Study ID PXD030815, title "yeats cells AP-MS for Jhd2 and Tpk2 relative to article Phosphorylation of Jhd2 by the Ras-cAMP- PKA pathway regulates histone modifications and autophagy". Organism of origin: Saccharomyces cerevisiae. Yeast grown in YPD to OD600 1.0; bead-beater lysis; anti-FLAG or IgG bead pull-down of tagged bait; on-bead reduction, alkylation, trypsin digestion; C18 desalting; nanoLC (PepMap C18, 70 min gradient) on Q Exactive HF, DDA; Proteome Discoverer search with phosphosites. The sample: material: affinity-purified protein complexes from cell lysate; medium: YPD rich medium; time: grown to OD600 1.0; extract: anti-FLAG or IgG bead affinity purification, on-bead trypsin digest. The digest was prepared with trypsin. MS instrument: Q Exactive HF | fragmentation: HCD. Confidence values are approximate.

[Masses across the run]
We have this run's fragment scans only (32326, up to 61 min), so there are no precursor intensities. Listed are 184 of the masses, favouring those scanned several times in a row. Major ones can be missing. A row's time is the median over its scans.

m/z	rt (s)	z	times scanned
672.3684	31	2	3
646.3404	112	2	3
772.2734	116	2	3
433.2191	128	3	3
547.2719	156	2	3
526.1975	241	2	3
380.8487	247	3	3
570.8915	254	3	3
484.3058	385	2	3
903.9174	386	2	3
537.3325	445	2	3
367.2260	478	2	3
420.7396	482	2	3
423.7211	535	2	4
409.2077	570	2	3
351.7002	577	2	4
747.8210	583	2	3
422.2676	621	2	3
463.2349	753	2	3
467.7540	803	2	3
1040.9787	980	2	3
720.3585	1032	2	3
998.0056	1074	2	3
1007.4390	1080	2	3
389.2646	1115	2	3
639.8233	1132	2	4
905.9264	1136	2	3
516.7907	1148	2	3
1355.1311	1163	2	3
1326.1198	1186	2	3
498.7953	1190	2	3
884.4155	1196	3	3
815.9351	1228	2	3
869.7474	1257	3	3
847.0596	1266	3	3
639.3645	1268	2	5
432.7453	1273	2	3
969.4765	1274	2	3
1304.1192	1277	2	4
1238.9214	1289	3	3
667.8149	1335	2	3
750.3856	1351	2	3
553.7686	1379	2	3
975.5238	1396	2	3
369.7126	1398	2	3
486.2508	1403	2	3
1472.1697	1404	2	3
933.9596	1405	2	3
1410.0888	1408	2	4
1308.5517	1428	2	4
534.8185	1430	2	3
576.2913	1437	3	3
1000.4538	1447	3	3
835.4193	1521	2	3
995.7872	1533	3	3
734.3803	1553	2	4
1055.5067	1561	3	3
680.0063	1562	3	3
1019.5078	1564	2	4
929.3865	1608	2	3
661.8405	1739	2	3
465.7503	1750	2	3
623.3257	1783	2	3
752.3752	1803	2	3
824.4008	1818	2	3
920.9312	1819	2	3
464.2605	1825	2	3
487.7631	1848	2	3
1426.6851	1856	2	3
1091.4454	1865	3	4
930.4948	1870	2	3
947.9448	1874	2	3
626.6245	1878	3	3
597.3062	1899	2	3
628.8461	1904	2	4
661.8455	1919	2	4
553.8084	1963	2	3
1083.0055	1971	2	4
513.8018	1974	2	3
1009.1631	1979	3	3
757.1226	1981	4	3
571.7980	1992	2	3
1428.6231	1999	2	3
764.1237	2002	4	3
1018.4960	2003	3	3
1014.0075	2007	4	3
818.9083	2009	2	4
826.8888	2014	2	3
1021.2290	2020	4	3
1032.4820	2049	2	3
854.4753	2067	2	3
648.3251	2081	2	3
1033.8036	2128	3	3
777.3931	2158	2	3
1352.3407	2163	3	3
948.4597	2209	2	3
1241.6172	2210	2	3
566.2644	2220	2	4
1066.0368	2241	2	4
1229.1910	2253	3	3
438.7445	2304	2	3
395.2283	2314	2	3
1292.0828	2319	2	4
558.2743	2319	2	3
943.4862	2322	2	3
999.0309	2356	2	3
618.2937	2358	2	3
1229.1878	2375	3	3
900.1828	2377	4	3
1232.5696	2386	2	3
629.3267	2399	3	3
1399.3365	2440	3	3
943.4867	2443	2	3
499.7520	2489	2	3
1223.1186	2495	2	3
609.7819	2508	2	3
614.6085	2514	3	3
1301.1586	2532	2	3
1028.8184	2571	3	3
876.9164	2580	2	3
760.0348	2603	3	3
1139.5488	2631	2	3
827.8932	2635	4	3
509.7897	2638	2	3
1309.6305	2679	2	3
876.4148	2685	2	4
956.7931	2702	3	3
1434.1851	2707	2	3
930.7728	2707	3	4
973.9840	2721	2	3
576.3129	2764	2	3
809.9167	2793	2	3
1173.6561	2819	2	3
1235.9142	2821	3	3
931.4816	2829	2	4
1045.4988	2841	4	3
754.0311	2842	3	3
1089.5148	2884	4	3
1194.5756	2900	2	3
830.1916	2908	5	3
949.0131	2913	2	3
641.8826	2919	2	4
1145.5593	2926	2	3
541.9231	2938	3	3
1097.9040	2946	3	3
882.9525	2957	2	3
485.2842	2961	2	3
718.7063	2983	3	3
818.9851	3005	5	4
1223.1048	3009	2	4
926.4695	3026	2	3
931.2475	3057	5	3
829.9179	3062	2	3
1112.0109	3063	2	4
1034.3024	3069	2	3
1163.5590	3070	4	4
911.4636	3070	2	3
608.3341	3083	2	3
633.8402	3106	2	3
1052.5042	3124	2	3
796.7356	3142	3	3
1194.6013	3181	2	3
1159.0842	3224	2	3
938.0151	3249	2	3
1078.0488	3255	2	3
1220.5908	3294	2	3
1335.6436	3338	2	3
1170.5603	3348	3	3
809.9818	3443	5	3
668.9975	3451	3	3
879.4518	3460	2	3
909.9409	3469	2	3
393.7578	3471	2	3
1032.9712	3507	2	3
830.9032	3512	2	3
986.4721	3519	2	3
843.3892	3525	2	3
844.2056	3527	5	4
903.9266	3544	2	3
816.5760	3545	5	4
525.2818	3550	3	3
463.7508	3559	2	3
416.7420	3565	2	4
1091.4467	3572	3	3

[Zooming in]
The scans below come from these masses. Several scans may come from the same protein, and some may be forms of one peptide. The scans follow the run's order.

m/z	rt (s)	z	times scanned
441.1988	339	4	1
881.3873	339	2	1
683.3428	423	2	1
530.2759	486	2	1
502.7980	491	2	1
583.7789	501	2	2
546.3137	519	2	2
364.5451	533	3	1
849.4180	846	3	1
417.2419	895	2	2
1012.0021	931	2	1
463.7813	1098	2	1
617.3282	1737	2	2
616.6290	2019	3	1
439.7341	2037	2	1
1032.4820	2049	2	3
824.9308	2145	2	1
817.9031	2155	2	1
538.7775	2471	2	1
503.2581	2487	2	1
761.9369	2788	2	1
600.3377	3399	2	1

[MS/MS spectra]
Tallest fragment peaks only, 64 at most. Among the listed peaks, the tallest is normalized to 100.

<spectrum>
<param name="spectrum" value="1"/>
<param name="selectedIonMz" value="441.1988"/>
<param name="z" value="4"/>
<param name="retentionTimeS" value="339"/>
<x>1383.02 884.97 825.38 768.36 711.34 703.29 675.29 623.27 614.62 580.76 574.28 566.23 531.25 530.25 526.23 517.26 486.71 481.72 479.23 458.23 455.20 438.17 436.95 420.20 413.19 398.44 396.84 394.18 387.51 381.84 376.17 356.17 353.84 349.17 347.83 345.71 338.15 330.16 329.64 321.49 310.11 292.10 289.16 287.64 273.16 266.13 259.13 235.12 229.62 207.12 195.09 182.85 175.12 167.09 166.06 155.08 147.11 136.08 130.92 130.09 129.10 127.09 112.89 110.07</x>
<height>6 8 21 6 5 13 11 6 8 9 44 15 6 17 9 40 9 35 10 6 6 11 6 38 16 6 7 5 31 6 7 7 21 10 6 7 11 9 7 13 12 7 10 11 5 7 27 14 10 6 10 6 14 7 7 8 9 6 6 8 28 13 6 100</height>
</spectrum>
Proposed sequence: DGHQQHPHGGHGPMNR
Confidence: secure, 99%
Marked peaks: 110.07 [Imm-H], 574.28 [y5], 517.26 [y4], 420.20 [y3], 481.72 [y9++], 259.13 [y4++], 353.84 [y10+++], 825.38 [y8], 530.25 [y10++], 413.19 [y8++], 566.23 [b5], 175.12 [y1], 235.12 [int. HP], 321.49 [y9+++], 703.29 [b6], 127.09 [int. GP-CO], 310.11 [b3], 438.17 [b4], 287.64 [y5++], 675.29 [a6], 195.09 [int. GH], 289.16 [y2], 349.17 [int. PHGG], 526.23 [b10++], 155.08 [int. GP], 292.10 [b3-H2O], 356.17 [y6++], 167.09 [int. GH-CO], 396.84 [b11+++], 376.17 [y7-NH3++], 266.13 [int. HQ], 768.36 [y7], 436.95 [precursor-NH3++++], 623.27 [b12++], 207.12 [int. HP-CO], 711.34 [y6], 394.18 [int. HQQ]

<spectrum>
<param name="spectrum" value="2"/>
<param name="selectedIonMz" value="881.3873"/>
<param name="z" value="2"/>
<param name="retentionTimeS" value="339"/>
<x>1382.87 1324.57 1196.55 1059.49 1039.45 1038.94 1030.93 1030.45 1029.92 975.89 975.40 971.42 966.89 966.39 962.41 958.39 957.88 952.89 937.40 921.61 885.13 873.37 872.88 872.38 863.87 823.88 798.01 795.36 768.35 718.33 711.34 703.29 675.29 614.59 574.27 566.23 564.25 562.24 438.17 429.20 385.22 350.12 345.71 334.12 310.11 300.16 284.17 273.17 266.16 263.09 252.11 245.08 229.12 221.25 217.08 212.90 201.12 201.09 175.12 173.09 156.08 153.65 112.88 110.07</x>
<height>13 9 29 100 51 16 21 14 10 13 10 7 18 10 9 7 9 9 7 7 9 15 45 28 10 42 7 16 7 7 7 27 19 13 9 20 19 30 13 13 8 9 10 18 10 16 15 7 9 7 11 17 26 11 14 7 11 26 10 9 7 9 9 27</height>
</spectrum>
The same neutral mass as scan 1, at another charge and at about the same time. Recurring here: scan 1's b3, b4, b5, b6, y1, y5 and y7.
Proposed sequence: DGHQQHPHGGHGPMNR
Confidence: secure, 99%
Marked peaks: 1059.49 [y10], 872.88 [precursor-NH3++], 823.88 [y15++], 1196.55 [y11], 872.38 [precursor-H2O++], 110.07 [Imm-H], 703.29 [b6], 566.23 [b5], 675.29 [a6], 795.36 [y14++], 429.20 [int. HPHG], 438.17 [b4], 252.11 [int. HGG], 175.12 [y1], 310.11 [b3], 1324.57 [b13-H2O], 574.27 [y5], 937.40 [b8], 768.35 [y7], 718.33 [y13-NH3++]

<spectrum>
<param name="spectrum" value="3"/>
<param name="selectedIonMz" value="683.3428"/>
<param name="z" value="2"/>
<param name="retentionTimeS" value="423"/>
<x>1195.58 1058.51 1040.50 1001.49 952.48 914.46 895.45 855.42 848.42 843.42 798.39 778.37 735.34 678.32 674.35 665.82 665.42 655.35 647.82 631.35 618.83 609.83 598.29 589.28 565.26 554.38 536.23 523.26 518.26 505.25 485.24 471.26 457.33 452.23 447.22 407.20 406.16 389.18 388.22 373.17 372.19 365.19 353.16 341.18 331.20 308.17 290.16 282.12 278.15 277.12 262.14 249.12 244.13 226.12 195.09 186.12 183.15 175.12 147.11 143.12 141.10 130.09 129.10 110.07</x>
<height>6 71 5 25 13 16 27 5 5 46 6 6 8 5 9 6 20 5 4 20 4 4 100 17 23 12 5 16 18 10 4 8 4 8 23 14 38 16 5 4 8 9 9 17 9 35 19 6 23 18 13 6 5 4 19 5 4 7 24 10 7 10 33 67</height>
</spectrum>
Proposed sequence: AVHGSAPDIAGQDK
Confidence: secure, 99%
Marked peaks: 598.29 [y12++], 1058.51 [y11], 110.07 [Imm-H], 843.42 [y8], 308.17 [b3], 129.10 [y1-H2O], 1001.49 [y10], 147.11 [y1], 447.22 [y4], 631.35 [y6], 290.16 [b3-H2O], 195.09 [int. HG], 518.26 [y5], 589.28 [y12-H2O++], 914.46 [y9], 523.26 [b6], 262.14 [y2], 143.12 [a2], 130.09 [y1-NH3], 505.25 [b6-H2O], 353.16 [int. HGSA], 365.19 [b4], 452.23 [b5], 372.19 [y3-H2O], 735.34 [b8], 1195.58 [y12], 282.12 [int. HGS], 244.13 [y2-H2O], 848.42 [b9], 1040.50 [y11-H2O], 373.17 [y3-NH3], 647.82 [y13++]

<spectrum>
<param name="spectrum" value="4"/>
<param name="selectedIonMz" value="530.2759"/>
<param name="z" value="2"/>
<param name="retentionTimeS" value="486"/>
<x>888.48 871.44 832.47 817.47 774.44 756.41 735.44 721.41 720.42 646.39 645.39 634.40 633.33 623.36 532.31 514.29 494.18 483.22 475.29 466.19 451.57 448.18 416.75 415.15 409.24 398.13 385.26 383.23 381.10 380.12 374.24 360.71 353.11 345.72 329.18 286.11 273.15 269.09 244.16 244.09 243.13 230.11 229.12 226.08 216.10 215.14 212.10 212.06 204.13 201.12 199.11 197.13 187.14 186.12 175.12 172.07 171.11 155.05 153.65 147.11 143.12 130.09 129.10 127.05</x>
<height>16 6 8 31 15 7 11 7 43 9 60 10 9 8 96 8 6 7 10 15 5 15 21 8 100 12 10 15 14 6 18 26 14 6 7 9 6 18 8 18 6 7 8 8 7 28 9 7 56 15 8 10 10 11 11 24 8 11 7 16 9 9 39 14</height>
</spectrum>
Proposed sequence: GNNELGTAVGK
Confidence: secure, 99%
Marked peaks: 532.31 [y6], 645.39 [y7], 204.13 [y2], 129.10 [y1-H2O], 172.07 [b2], 269.09 [b3-NH3], 374.24 [y4], 147.11 [y1], 888.48 [y9], 774.44 [y8], 398.13 [b4-NH3], 186.12 [y2-H2O], 155.05 [b2-NH3], 475.29 [y5], 212.10 [int. GTA-H2O], 286.11 [b3], 130.09 [y1-NH3], 415.15 [b4], 514.29 [y6-H2O], 230.11 [int. GTA]

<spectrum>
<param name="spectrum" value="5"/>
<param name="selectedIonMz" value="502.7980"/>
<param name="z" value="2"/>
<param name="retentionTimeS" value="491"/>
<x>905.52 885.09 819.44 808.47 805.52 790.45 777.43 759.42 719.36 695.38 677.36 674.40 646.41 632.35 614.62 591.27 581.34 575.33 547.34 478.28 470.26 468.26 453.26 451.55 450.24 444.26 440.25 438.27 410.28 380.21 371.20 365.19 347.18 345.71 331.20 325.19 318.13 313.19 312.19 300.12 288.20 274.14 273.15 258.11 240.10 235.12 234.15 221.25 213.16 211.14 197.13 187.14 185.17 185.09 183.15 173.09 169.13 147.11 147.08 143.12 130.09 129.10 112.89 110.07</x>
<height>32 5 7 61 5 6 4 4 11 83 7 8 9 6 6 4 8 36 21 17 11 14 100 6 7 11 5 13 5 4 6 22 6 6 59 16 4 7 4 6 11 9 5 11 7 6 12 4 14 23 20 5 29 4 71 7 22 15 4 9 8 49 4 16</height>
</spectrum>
Proposed sequence: VPINLHPSK
Confidence: secure, 99%
Marked peaks: 453.26 [y8++], 695.38 [y6], 183.15 [int. PI-CO], 808.47 [y7], 331.20 [y3], 129.10 [y1-H2O], 575.33 [int. PINLH], 905.52 [y8], 211.14 [int. PI], 365.19 [int. NLH], 169.13 [a2], 197.13 [b2], 478.28 [int. INLH], 110.07 [Imm-H], 325.19 [int. PIN], 147.11 [y1], 468.26 [y4], 438.27 [int. PINL], 234.15 [y2], 444.26 [y8-H2O++], 646.41 [a6], 581.34 [y5], 130.09 [y1-NH3], 674.40 [b6], 313.19 [y3-H2O], 450.24 [y4-H2O], 235.12 [int. HP], 790.45 [y7-H2O], 185.09 [int. PS]

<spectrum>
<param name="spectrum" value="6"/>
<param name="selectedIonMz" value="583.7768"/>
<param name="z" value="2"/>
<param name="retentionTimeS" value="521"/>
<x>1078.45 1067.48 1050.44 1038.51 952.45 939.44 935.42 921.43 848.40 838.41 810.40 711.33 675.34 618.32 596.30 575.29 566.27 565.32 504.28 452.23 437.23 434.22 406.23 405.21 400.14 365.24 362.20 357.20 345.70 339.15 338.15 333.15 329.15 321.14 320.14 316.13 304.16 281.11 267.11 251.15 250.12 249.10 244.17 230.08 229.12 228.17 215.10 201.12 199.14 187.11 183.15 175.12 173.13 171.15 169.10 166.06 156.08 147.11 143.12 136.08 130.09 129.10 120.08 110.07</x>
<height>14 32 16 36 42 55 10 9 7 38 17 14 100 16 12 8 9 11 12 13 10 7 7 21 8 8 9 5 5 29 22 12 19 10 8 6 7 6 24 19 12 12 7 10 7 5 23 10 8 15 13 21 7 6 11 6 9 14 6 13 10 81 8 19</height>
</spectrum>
Proposed sequence: VDNYGNVTER
Confidence: secure, 99%
Marked peaks: 675.34 [y6], 952.45 [y8], 838.41 [y7], 1067.48 [y9], 215.10 [b2], 405.21 [y3], 175.12 [y1], 329.15 [b3], 618.32 [y5], 1050.44 [y9-NH3], 187.11 [a2], 136.08 [Imm-Y], 504.28 [y4], 935.42 [y8-NH3], 304.16 [y2]

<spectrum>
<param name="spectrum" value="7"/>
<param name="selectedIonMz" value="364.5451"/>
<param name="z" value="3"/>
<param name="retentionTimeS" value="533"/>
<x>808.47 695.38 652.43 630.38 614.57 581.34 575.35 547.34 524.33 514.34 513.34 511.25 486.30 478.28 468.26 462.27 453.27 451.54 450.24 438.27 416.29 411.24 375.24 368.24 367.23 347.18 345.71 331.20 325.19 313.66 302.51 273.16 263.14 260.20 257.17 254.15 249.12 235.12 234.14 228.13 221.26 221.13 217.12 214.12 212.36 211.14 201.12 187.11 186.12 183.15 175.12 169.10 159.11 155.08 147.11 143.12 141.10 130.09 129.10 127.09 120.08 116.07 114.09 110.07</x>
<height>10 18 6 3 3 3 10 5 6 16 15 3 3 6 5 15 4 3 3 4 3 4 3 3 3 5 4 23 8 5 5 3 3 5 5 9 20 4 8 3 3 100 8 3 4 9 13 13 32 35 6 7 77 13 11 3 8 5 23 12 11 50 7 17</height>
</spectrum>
Compared with scan 5, this peptide measures about 87.03 Da heavier. The peaks in common include that scan's y1, y2, y3, y4, y5, y6, y7 and y8++.
Proposed sequence: SVPINLHPSK
Confidence: secure, 99%
Marked peaks: 159.11 [a2], 129.10 [y1-H2O], 331.20 [y3], 695.38 [y6], 110.07 [Imm-H], 187.11 [b2], 147.11 [y1], 808.47 [y7], 325.19 [int. PIN], 217.12 [y2-NH3], 234.14 [y2], 169.10 [b2-H2O], 478.28 [int. INLH], 130.09 [y1-NH3], 302.51 [y8+++], 468.26 [y4], 438.27 [int. PINL], 453.27 [y8++], 450.24 [y4-H2O], 581.34 [y5]

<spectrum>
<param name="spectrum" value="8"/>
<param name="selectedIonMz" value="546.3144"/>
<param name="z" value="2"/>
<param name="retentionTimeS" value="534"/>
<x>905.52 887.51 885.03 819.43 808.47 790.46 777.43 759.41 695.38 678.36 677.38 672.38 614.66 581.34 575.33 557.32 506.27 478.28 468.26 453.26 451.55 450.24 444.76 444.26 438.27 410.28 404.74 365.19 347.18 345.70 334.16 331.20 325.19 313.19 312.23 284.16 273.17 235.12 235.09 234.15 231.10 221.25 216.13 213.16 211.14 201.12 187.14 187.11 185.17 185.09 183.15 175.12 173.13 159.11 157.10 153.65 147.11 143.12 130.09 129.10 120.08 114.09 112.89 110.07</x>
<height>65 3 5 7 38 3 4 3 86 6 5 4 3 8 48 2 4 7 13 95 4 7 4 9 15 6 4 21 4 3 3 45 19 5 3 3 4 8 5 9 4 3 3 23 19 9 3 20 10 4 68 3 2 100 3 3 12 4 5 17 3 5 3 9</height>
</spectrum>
Same neutral mass as scan 7, in a different charge state and at about the same time. Recurring here: that scan's y1, y2, y3, y4, y5, y6, y7 and y8++.
Proposed sequence: SVPINLHPSK
Confidence: secure, 99%
Marked peaks: 159.11 [a2], 453.26 [y8++], 695.38 [y6], 183.15 [int. PI-CO], 905.52 [y8], 575.33 [int. PINLH], 331.20 [y3], 808.47 [y7], 365.19 [int. NLH], 187.11 [b2], 211.14 [int. PI], 325.19 [int. PIN], 129.10 [y1-H2O], 438.27 [int. PINL], 468.26 [y4], 147.11 [y1], 444.26 [y8-H2O++], 110.07 [Imm-H], 234.15 [y2], 235.12 [int. HP], 581.34 [y5], 478.28 [int. INLH], 678.36 [y6-NH3], 130.09 [y1-NH3], 313.19 [y3-H2O], 444.76 [y8-NH3++], 404.74 [y7++], 672.38 [int. PINLHP], 185.09 [int. PS], 790.46 [y7-H2O], 887.51 [y8-H2O], 216.13 [y2-H2O], 284.16 [b3], 157.10 [int. PS-CO]

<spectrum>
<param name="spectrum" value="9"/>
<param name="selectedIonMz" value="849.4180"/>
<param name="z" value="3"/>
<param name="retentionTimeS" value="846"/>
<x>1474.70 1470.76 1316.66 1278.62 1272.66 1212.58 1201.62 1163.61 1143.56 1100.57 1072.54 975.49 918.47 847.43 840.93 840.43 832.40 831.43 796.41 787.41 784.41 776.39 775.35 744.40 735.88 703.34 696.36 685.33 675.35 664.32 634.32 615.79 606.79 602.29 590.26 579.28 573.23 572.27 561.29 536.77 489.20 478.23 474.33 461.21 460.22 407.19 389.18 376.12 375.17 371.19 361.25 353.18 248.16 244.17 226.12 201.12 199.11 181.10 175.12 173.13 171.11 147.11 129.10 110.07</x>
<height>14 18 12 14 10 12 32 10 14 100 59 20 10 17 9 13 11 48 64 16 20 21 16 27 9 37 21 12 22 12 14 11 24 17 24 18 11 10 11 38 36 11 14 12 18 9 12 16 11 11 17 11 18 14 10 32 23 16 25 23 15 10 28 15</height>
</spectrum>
Proposed sequence: VETHNH[Carbamidomethyl]PTAVSPFPGAATGSGGEIR
Confidence: outside chance, 30%
Next best: VETH[Carbamidomethyl]NHPTAVSPFPGAATGSGGEIR - outside chance, 25%; VE[Carbamidomethyl]THNHPTAVSPFPGAATGSGGEIR - outside chance, 10%; [Carbamidomethyl]-VETHNHPTAVSPFPGAATGSGGEIR - outside chance, 5%
The site of the modification is ambiguous.
Marked peaks, taking the likeliest candidate: 1072.54 [y12], 536.77 [y12++], 201.12 [a2], 175.12 [y1], 606.79 [b11-H2O++], 675.35 [y7], 776.39 [y8], 975.49 [y11], 847.43 [y9], 775.35 [b6], 787.41 [y17++], 110.07 [Imm-H], 1474.70 [b13], 1143.56 [b10], 1212.58 [b11-H2O], 664.32 [b12++], 1316.66 [y14], 615.79 [b11++], 478.23 [b8-H2O++], 226.12 [int. PGA], 918.47 [y10]

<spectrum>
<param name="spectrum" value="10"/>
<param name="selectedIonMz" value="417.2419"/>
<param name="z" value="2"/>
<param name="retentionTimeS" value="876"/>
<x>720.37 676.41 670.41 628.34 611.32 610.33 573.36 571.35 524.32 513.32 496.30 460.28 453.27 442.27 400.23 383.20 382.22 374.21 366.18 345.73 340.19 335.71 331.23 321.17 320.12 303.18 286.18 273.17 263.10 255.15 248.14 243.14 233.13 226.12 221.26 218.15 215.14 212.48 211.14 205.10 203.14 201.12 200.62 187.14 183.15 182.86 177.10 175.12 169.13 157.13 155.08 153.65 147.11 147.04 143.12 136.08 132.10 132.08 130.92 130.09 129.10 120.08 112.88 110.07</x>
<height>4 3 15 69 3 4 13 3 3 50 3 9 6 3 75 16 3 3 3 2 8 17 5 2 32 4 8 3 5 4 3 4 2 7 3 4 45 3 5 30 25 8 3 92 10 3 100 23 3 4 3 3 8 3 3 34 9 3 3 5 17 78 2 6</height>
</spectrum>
Proposed sequence: YPIELAK
Confidence: probable, 90%
Marked peaks: 136.08 [Imm-Y], 335.71 [y6++], 129.10 [y1-H2O], 670.41 [y6], 573.36 [y5], 460.28 [y4], 147.11 [y1], 201.12 [y2-NH3], 130.09 [y1-NH3], 331.23 [y3], 218.15 [y2], 374.21 [b3], 442.27 [y4-H2O], 233.13 [a2]

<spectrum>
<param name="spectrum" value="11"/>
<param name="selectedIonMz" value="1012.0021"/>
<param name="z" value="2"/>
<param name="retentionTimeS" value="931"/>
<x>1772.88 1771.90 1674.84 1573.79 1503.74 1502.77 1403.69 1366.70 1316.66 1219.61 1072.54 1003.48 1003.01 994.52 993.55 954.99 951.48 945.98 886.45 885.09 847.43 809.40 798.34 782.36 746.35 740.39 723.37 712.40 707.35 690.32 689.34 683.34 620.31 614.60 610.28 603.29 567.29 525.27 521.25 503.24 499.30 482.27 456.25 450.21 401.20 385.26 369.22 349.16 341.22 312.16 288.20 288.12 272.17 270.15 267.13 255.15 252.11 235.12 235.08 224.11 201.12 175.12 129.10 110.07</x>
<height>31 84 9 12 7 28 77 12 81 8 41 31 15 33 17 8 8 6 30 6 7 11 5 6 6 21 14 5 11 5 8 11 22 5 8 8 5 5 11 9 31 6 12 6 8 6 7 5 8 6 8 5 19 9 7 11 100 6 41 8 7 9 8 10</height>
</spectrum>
Proposed sequence: NHPTAVSPFPGAATGSGGEIR
Confidence: secure, 99%
Marked peaks: 252.11 [b2], 1771.90 [y19], 1316.66 [y14], 1403.69 [y15], 1072.54 [y12], 235.08 [b2-NH3], 1003.48 [precursor-NH3++], 886.45 [y19++], 1502.77 [y16], 620.31 [b6], 1003.01 [precursor-H2O++], 1573.79 [y17], 456.25 [int. PTAVS], 521.25 [b5], 707.35 [b7], 110.07 [Imm-H], 503.24 [b5-H2O], 1674.84 [y18], 270.15 [int. PTA], 175.12 [y1], 689.34 [b7-H2O], 288.20 [y2], 603.29 [b6-NH3], 1219.61 [y13], 951.48 [b9], 224.11 [a2], 954.99 [y20++], 369.22 [int. PTAV], 847.43 [y9], 945.98 [y20-H2O++], 235.12 [int. HP], 450.21 [b4], 690.32 [b7-NH3], 349.16 [b3]

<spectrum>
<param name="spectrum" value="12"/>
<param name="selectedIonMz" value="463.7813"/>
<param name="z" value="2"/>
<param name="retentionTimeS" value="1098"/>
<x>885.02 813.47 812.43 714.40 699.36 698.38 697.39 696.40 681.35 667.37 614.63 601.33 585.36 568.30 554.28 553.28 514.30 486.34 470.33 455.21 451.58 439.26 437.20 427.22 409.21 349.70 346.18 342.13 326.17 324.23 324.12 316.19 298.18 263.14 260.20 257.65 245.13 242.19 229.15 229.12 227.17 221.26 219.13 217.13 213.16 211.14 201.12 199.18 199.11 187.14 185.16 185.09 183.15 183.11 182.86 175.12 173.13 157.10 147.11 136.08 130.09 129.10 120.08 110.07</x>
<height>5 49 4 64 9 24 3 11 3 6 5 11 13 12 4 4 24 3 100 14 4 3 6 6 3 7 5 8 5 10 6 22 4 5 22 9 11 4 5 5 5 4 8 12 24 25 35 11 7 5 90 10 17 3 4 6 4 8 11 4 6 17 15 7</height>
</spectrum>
Proposed sequence: IVEDPLLK
Confidence: secure, 99%
Marked peaks: 470.33 [y4], 185.16 [a2], 714.40 [y6], 813.47 [y7], 201.12 [int. VE-CO], 211.14 [int. PL], 213.16 [b2], 260.20 [y2], 129.10 [y1-H2O], 183.15 [int. PL-CO], 455.21 [int. EDPL], 585.36 [y5], 199.18 [int. LL-CO], 696.40 [y6-H2O], 147.11 [y1], 324.23 [int. PLL], 342.13 [int. EDP], 667.37 [b6], 130.09 [y1-NH3], 324.12 [int. EDP-H2O], 326.17 [int. DPL], 229.12 [int. VE], 227.17 [int. LL], 242.19 [y2-H2O], 554.28 [b5], 439.26 [int. DPLL]

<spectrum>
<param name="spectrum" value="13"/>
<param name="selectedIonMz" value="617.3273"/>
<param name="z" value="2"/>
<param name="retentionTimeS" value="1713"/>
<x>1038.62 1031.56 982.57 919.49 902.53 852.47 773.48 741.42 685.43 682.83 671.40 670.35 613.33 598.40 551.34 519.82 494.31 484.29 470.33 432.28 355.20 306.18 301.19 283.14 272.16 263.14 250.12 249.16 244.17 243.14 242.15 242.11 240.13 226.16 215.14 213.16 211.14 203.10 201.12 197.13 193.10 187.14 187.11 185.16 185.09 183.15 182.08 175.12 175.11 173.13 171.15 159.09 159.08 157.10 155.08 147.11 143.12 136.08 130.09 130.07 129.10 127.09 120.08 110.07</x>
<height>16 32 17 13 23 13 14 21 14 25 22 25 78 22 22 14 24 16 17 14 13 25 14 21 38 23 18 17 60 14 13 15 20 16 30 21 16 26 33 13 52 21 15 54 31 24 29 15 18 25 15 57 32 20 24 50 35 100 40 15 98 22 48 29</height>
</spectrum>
Proposed sequence: TTEEDIISVVK
Confidence: favoured, 70%
Marked peaks: 129.10 [y1-H2O], 147.11 [y1], 130.09 [y1-NH3], 1031.56 [y9], 185.09 [b2-H2O], 203.10 [b2], 902.53 [y8], 175.11 [a2], 432.28 [y4], 773.48 [y7]

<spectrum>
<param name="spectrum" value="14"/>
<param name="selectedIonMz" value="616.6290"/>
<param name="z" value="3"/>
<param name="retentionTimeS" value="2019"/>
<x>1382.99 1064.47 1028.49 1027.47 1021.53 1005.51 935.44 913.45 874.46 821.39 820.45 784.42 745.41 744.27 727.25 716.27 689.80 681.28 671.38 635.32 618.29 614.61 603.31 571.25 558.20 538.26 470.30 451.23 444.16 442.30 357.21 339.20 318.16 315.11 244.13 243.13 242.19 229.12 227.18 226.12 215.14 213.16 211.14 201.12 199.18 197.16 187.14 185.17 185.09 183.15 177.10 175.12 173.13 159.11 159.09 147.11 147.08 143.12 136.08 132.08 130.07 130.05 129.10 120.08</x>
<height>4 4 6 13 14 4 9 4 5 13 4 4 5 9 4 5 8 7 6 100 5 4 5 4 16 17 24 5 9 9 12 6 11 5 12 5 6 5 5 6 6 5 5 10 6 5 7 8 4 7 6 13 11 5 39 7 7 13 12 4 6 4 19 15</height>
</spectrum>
Proposed sequence: KDIIPGC[Carbamidomethyl]ENWPSFER
Confidence: secure, 99%
Marked peaks: 635.32 [y5], 159.09 [Imm-W], 470.30 [b4], 538.26 [y4], 558.20 [int. PGC[Carbamidomethyl]EN], 120.08 [Imm-F], 175.12 [y1], 821.39 [y6], 244.13 [b2], 357.21 [b3], 318.16 [y5++], 201.12 [int. DI-CO], 935.44 [y7], 444.16 [int. PGC[Carbamidomethyl]E], 744.27 [int. PGC[Carbamidomethyl]ENW], 442.30 [a4], 689.80 [y11++], 183.15 [int. IP-CO], 681.28 [y11-NH3++], 226.12 [y3++], 199.18 [int. II-CO], 339.20 [b3-H2O], 315.11 [int. PGC[Carbamidomethyl]], 618.29 [y5-NH3], 451.23 [y3], 229.12 [int. DI], 227.18 [int. II], 211.14 [int. IP], 185.09 [int. PS], 913.45 [b8]

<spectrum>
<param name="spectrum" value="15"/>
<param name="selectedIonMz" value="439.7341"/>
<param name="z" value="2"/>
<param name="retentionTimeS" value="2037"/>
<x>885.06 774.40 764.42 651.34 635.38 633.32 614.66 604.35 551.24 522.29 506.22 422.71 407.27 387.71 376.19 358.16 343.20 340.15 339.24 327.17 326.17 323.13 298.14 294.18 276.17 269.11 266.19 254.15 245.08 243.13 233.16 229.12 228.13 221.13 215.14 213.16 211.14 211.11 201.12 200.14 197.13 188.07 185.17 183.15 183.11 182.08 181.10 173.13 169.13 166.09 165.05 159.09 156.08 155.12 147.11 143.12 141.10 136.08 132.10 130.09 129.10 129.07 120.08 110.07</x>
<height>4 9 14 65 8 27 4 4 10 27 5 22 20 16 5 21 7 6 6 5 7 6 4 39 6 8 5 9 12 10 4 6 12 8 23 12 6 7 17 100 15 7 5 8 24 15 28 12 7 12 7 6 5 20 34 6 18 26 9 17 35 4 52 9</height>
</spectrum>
Proposed sequence: NIEDLFK
Confidence: secure, 99%
Marked peaks: 200.14 [a2], 651.34 [y5], 120.08 [Imm-F], 294.18 [y2], 129.10 [y1-H2O], 147.11 [y1], 633.32 [y5-H2O], 522.29 [y4], 215.14 [int. IE-CO], 358.16 [int. IED], 407.27 [y3], 201.12 [int. DL-CO], 130.09 [y1-NH3], 764.42 [y6], 245.08 [int. ED], 228.13 [b2], 243.13 [int. IE], 326.17 [y5++], 211.11 [b2-NH3], 276.17 [y2-H2O], 229.12 [int. DL], 340.15 [b3-NH3], 376.19 [int. DLF]

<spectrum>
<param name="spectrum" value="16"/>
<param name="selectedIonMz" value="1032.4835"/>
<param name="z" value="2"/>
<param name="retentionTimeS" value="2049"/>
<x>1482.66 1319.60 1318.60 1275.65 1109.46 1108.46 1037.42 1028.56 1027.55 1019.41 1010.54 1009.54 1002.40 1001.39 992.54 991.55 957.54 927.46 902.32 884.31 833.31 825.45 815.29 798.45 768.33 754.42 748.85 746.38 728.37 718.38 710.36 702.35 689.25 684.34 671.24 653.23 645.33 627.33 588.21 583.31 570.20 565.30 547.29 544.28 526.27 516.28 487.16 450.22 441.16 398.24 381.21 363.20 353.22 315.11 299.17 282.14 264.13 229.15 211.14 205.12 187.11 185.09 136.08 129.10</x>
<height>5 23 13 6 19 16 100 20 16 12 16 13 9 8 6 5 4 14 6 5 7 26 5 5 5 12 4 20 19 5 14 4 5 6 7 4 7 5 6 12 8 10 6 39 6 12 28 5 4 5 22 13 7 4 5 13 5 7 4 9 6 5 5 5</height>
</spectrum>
Proposed sequence: TTPPSVYPLAPGC[Carbamidomethyl]GDTTGSSV
Confidence: probable, 90%
Marked peaks: 1037.42 [y11], 544.28 [int. PPSVY], 487.16 [int. PGC[Carbamidomethyl]GD], 381.21 [int. PPSV], 1028.56 [b10 13C], 746.38 [b7], 728.37 [b7-H2O], 1109.46 [y12 13C], 1108.46 [y12], 1027.55 [b10], 282.14 [b3-H2O], 1318.60 [y14], 1009.54 [b10-H2O], 583.31 [b6], 1019.41 [y11-H2O], 565.30 [b6-H2O], 205.12 [y2], 187.11 [y2-H2O], 588.21 [int. PGC[Carbamidomethyl]GDT], 136.08 [Imm-Y], 185.09 [b2-H2O], 718.38 [a7], 450.22 [y5], 315.11 [int. PGC[Carbamidomethyl]]

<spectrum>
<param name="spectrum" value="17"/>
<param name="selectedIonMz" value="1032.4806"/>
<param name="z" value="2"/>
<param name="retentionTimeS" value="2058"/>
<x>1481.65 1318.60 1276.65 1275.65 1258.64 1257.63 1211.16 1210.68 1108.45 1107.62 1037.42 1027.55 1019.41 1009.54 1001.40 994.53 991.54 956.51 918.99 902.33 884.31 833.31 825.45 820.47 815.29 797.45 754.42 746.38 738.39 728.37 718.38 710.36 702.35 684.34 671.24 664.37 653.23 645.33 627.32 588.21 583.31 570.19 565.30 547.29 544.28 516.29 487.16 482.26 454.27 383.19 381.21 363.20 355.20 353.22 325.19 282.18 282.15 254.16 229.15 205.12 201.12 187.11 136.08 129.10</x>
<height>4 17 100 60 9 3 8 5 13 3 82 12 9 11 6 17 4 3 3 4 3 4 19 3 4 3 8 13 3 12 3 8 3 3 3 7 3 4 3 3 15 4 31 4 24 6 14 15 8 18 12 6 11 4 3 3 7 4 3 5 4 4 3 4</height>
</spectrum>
Same precursor as scan 16 and at about the same time. Shared peaks include scan 16's b6, b7, b10, y2, y11, y12 and y14.
Proposed sequence: TTPPSVYPLAPGC[Carbamidomethyl]GDTTGSSV
Confidence: probable, 90%
Marked peaks: 1037.42 [y11], 565.30 [b6-H2O], 544.28 [int. PPSVY], 383.19 [int. TPPS], 1318.60 [y14], 583.31 [b6], 487.16 [int. PGC[Carbamidomethyl]GD], 746.38 [b7], 1108.45 [y12], 381.21 [int. PPSV], 1027.55 [b10], 728.37 [b7-H2O], 1009.54 [b10-H2O], 1019.41 [y11-H2O], 282.15 [b3-H2O], 205.12 [y2], 1481.65 [y15], 187.11 [y2-H2O], 956.51 [b9], 282.18 [int. PLA], 136.08 [Imm-Y], 718.38 [a7], 588.21 [int. PGC[Carbamidomethyl]GDT]

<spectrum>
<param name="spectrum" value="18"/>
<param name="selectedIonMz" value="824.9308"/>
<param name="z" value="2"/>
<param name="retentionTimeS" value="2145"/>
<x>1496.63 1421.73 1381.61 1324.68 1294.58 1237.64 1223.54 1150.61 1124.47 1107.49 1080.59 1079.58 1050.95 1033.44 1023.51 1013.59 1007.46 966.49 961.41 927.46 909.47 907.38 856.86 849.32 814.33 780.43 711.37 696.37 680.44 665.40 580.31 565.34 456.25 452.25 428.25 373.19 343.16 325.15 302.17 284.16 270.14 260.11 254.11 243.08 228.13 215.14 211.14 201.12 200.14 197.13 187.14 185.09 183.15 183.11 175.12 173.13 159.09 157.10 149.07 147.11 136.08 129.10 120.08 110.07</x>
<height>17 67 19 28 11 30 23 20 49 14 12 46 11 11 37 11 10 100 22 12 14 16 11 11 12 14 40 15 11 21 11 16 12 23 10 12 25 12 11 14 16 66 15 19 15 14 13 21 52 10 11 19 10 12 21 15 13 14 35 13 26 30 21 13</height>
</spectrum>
Proposed sequence: NLPSSALGEDTYLIR
Confidence: secure, 99%
Marked peaks: 966.49 [y8], 1421.73 [y13], 200.14 [a2], 1079.58 [y9], 711.37 [y13++], 1237.64 [y11], 1324.68 [y12], 136.08 [Imm-Y], 343.16 [int. PSSA], 665.40 [y5], 175.12 [y1], 1150.61 [y10], 228.13 [b2], 909.47 [y7], 780.43 [y6], 456.25 [int. PSSAL]

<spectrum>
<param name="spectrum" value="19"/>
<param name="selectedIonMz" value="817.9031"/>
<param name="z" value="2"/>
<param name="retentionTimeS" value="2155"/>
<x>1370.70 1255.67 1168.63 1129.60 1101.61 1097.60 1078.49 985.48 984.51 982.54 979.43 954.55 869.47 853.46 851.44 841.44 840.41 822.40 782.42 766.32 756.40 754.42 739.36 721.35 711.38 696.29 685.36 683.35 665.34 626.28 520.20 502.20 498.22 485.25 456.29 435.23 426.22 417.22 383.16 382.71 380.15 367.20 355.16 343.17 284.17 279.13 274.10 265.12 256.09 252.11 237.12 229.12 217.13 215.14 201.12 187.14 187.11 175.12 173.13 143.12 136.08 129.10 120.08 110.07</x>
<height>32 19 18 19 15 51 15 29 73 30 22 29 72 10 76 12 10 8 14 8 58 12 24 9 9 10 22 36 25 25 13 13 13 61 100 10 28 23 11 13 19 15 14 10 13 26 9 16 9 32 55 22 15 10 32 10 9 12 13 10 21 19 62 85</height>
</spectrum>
Proposed sequence: TYDSALDIANDPLAR
Confidence: secure, 99%
Marked peaks: 456.29 [y4], 984.51 [y9], 756.40 [y7], 237.12 [a2], 1097.60 [y10], 1370.70 [y13], 685.36 [y6], 136.08 [Imm-Y], 380.15 [b3], 1255.67 [y12], 1168.63 [y11], 265.12 [b2], 520.20 [b5-H2O], 175.12 [y1], 274.10 [int. DSA], 256.09 [int. DSA-H2O], 766.32 [b7]

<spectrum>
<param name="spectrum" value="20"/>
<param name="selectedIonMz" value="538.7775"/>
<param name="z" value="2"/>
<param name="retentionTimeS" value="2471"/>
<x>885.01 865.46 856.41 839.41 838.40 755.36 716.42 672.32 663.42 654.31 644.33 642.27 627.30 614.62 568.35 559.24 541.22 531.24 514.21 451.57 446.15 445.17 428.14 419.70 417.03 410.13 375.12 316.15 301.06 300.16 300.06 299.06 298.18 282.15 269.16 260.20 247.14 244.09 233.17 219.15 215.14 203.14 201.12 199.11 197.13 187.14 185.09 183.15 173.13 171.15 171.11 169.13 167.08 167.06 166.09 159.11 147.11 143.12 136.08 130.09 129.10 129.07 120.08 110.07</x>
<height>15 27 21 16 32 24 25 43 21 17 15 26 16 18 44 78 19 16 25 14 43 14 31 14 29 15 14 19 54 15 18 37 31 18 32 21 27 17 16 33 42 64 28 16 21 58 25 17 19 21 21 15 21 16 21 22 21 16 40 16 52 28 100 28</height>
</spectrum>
Proposed sequence: AGDSDILTTLA
Confidence: secure, 99%
Marked peaks: 559.24 [b6], 203.14 [y2], 446.15 [b5], 672.32 [b7], 428.14 [b5-H2O], 129.07 [b2], 755.36 [b8-H2O], 856.41 [b9-H2O], 316.15 [int. SDI], 541.22 [b6-H2O], 654.31 [b7-H2O], 244.09 [b3], 531.24 [a6], 644.33 [a7], 375.12 [int. GDSD]

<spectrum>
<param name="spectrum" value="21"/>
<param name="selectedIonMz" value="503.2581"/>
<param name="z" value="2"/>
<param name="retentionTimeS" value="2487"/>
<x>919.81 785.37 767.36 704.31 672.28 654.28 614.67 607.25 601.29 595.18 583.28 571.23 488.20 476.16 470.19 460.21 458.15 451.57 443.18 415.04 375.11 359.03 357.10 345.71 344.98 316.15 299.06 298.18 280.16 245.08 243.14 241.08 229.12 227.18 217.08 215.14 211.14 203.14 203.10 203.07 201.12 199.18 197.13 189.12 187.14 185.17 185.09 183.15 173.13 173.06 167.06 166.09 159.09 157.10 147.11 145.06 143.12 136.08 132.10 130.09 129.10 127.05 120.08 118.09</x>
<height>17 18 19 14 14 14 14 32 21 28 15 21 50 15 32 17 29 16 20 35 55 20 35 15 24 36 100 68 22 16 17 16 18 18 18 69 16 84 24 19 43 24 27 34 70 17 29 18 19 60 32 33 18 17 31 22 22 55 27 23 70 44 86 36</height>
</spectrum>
Relative to scan 20, the neutral mass is about 71.04 Da lighter. Shared peaks include that scan's y2. Moved by the same mass: scan 20's b3 to 173.06 (b2 here), b5 to 375.11 (b4 here), b6 to 488.20 (b5 here), b7 to 601.29 (b6 here).
Proposed sequence: GDSDILTTLA
Confidence: secure, 99%
Marked peaks: 203.14 [y2], 173.06 [b2], 375.11 [b4], 488.20 [b5], 357.10 [b4-H2O], 470.19 [b5-H2O], 145.06 [a2], 601.29 [b6], 785.37 [b8-H2O], 583.28 [b6-H2O]

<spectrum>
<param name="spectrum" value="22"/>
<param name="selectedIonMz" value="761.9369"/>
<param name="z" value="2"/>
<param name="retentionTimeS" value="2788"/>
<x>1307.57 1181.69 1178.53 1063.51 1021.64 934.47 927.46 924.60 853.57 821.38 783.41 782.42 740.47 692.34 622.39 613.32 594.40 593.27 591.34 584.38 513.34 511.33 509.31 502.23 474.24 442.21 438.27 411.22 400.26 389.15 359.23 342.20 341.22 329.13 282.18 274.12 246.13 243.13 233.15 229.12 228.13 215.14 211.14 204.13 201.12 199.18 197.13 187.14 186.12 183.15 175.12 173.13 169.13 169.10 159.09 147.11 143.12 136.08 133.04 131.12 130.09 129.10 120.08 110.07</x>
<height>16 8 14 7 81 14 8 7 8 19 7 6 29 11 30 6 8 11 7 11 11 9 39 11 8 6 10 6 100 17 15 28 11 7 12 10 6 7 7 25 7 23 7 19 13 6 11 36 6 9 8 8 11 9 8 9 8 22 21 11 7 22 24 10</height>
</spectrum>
Proposed sequence: LDLC[Carbamidomethyl]PALGVAIPVGK
Confidence: secure, 99%
Marked peaks: 400.26 [y4], 1021.64 [y11], 509.31 [int. PALGVA], 740.47 [y8], 342.20 [b3], 229.12 [b2], 129.10 [y1-H2O], 133.04 [Imm-C(cam)], 204.13 [y2], 389.15 [int. DLC[Carbamidomethyl]], 201.12 [a2], 282.18 [int. PAL], 341.22 [int. ALGV], 513.34 [y5], 197.13 [int. PV], 584.38 [y6], 169.13 [int. PV-CO], 502.23 [b4], 438.27 [int. PALGV], 274.12 [int. LC[Carbamidomethyl]], 169.10 [int. PA], 511.33 [y11++], 147.11 [y1], 183.15 [int. IP-CO], 853.57 [y9], 474.24 [a4], 1181.69 [y12], 228.13 [int. GVA], 591.34 [y12++], 329.13 [int. C[Carbamidomethyl]PA], 783.41 [b7], 924.60 [y10], 211.14 [int. IP], 130.09 [y1-NH3], 186.12 [y2-H2O], 246.13 [int. LC[Carbamidomethyl]-CO], 442.21 [int. LC[Carbamidomethyl]PA]

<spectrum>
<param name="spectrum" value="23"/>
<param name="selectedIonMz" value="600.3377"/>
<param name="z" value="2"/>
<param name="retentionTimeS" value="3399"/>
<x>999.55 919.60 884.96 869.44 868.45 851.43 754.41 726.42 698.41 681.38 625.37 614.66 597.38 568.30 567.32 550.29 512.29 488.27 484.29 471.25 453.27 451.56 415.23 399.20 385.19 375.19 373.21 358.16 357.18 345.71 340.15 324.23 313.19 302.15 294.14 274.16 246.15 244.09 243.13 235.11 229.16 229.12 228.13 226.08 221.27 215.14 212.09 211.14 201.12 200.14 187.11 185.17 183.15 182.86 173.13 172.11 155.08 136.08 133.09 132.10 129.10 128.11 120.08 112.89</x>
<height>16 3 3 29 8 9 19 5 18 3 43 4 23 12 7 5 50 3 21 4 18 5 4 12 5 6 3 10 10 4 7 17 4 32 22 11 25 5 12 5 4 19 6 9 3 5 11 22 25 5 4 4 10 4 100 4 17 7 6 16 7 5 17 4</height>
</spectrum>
Proposed sequence: TVPGFPLLENL
Confidence: secure, 99%
Marked peaks: 173.13 [a2], 512.29 [int. PGFPL], 625.37 [int. PGFPLL], 302.15 [int. PGF], 201.12 [b2], 246.15 [y2], 229.12 [y2-NH3], 698.41 [y6], 453.27 [int. PLLE], 324.23 [int. PLL], 120.08 [Imm-F], 132.10 [y1], 999.55 [y9], 399.20 [int. PGFP], 357.18 [y3-H2O], 358.16 [y3-NH3], 567.32 [int. PLLEN], 375.19 [y3], 228.13 [y2-H2O], 471.25 [y4-NH3], 415.23 [int. GFPL], 681.38 [y6-NH3], 488.27 [y4]

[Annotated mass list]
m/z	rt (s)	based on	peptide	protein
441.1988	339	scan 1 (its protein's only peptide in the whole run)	DGHQQHPHGGHGPMNR	PSP2 (rests on one peptide)
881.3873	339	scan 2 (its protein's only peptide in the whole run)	DGHQQHPHGGHGPMNR	PSP2 (rests on one peptide)
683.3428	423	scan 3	AVHGSAPDIAGQDK	IDH2
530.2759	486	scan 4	GNNELGTAVGK	RPL30
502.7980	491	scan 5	VPINLHPSK	RPL26B (or a close relative)
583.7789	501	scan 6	VDNYGNVTER	ADE6
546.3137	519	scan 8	SVPINLHPSK	RPL26B (or a close relative)
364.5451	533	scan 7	SVPINLHPSK	RPL26B (or a close relative)
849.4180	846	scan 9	VETHNH[Carbamidomethyl]PTAVSPFPGAATGSGGEIR (only a guess)	ADE6, if the peptide is right
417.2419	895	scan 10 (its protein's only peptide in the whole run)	YPIELAK	GCV1 (rests on one peptide)
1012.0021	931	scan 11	NHPTAVSPFPGAATGSGGEIR	ADE6
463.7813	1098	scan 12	IVEDPLLK	ADE6
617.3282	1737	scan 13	TTEEDIISVVK (uncertain)	MYO2, if the peptide is right
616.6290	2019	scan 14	KDIIPGC[Carbamidomethyl]ENWPSFER	ADE6
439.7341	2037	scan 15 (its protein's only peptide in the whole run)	NIEDLFK	GDB1 (rests on one peptide)
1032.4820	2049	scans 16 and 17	TTPPSVYPLAPGC[Carbamidomethyl]GDTTGSSV	-
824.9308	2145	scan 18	NLPSSALGEDTYLIR	ADE6
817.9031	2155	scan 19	TYDSALDIANDPLAR	ADE6
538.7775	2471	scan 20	AGDSDILTTLA	RPL30
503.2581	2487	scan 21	GDSDILTTLA	RPL30
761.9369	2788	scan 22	LDLC[Carbamidomethyl]PALGVAIPVGK	ADE6
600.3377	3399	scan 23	TVPGFPLLENL	ADE6

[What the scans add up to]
- Scans 4, 20 and 21: 3 peptides of Large ribosomal subunit protein eL30 (RPL30, P14120). These scans cover residues 73-83 and 95-105 of its 105 residues.
- Scans 5, 7 and 8: 2 peptides of Large ribosomal subunit protein uL24B (RPL26B, P53221). These scans cover residues 94-103 of its 127 residues. Each could also come from a close relative.
- Scans 6, 11, 12, 14, 18, 19, 22 and 23: 8 peptides of Phosphoribosylformylglycinamidine synthase (ADE6, P38972). These scans cover residues 65-79, 88-102, 143-153, 335-355, 627-634, 806-820, 1197-1211 and 1282-1291 of its 1358 residues. Scan 9 may belong here too.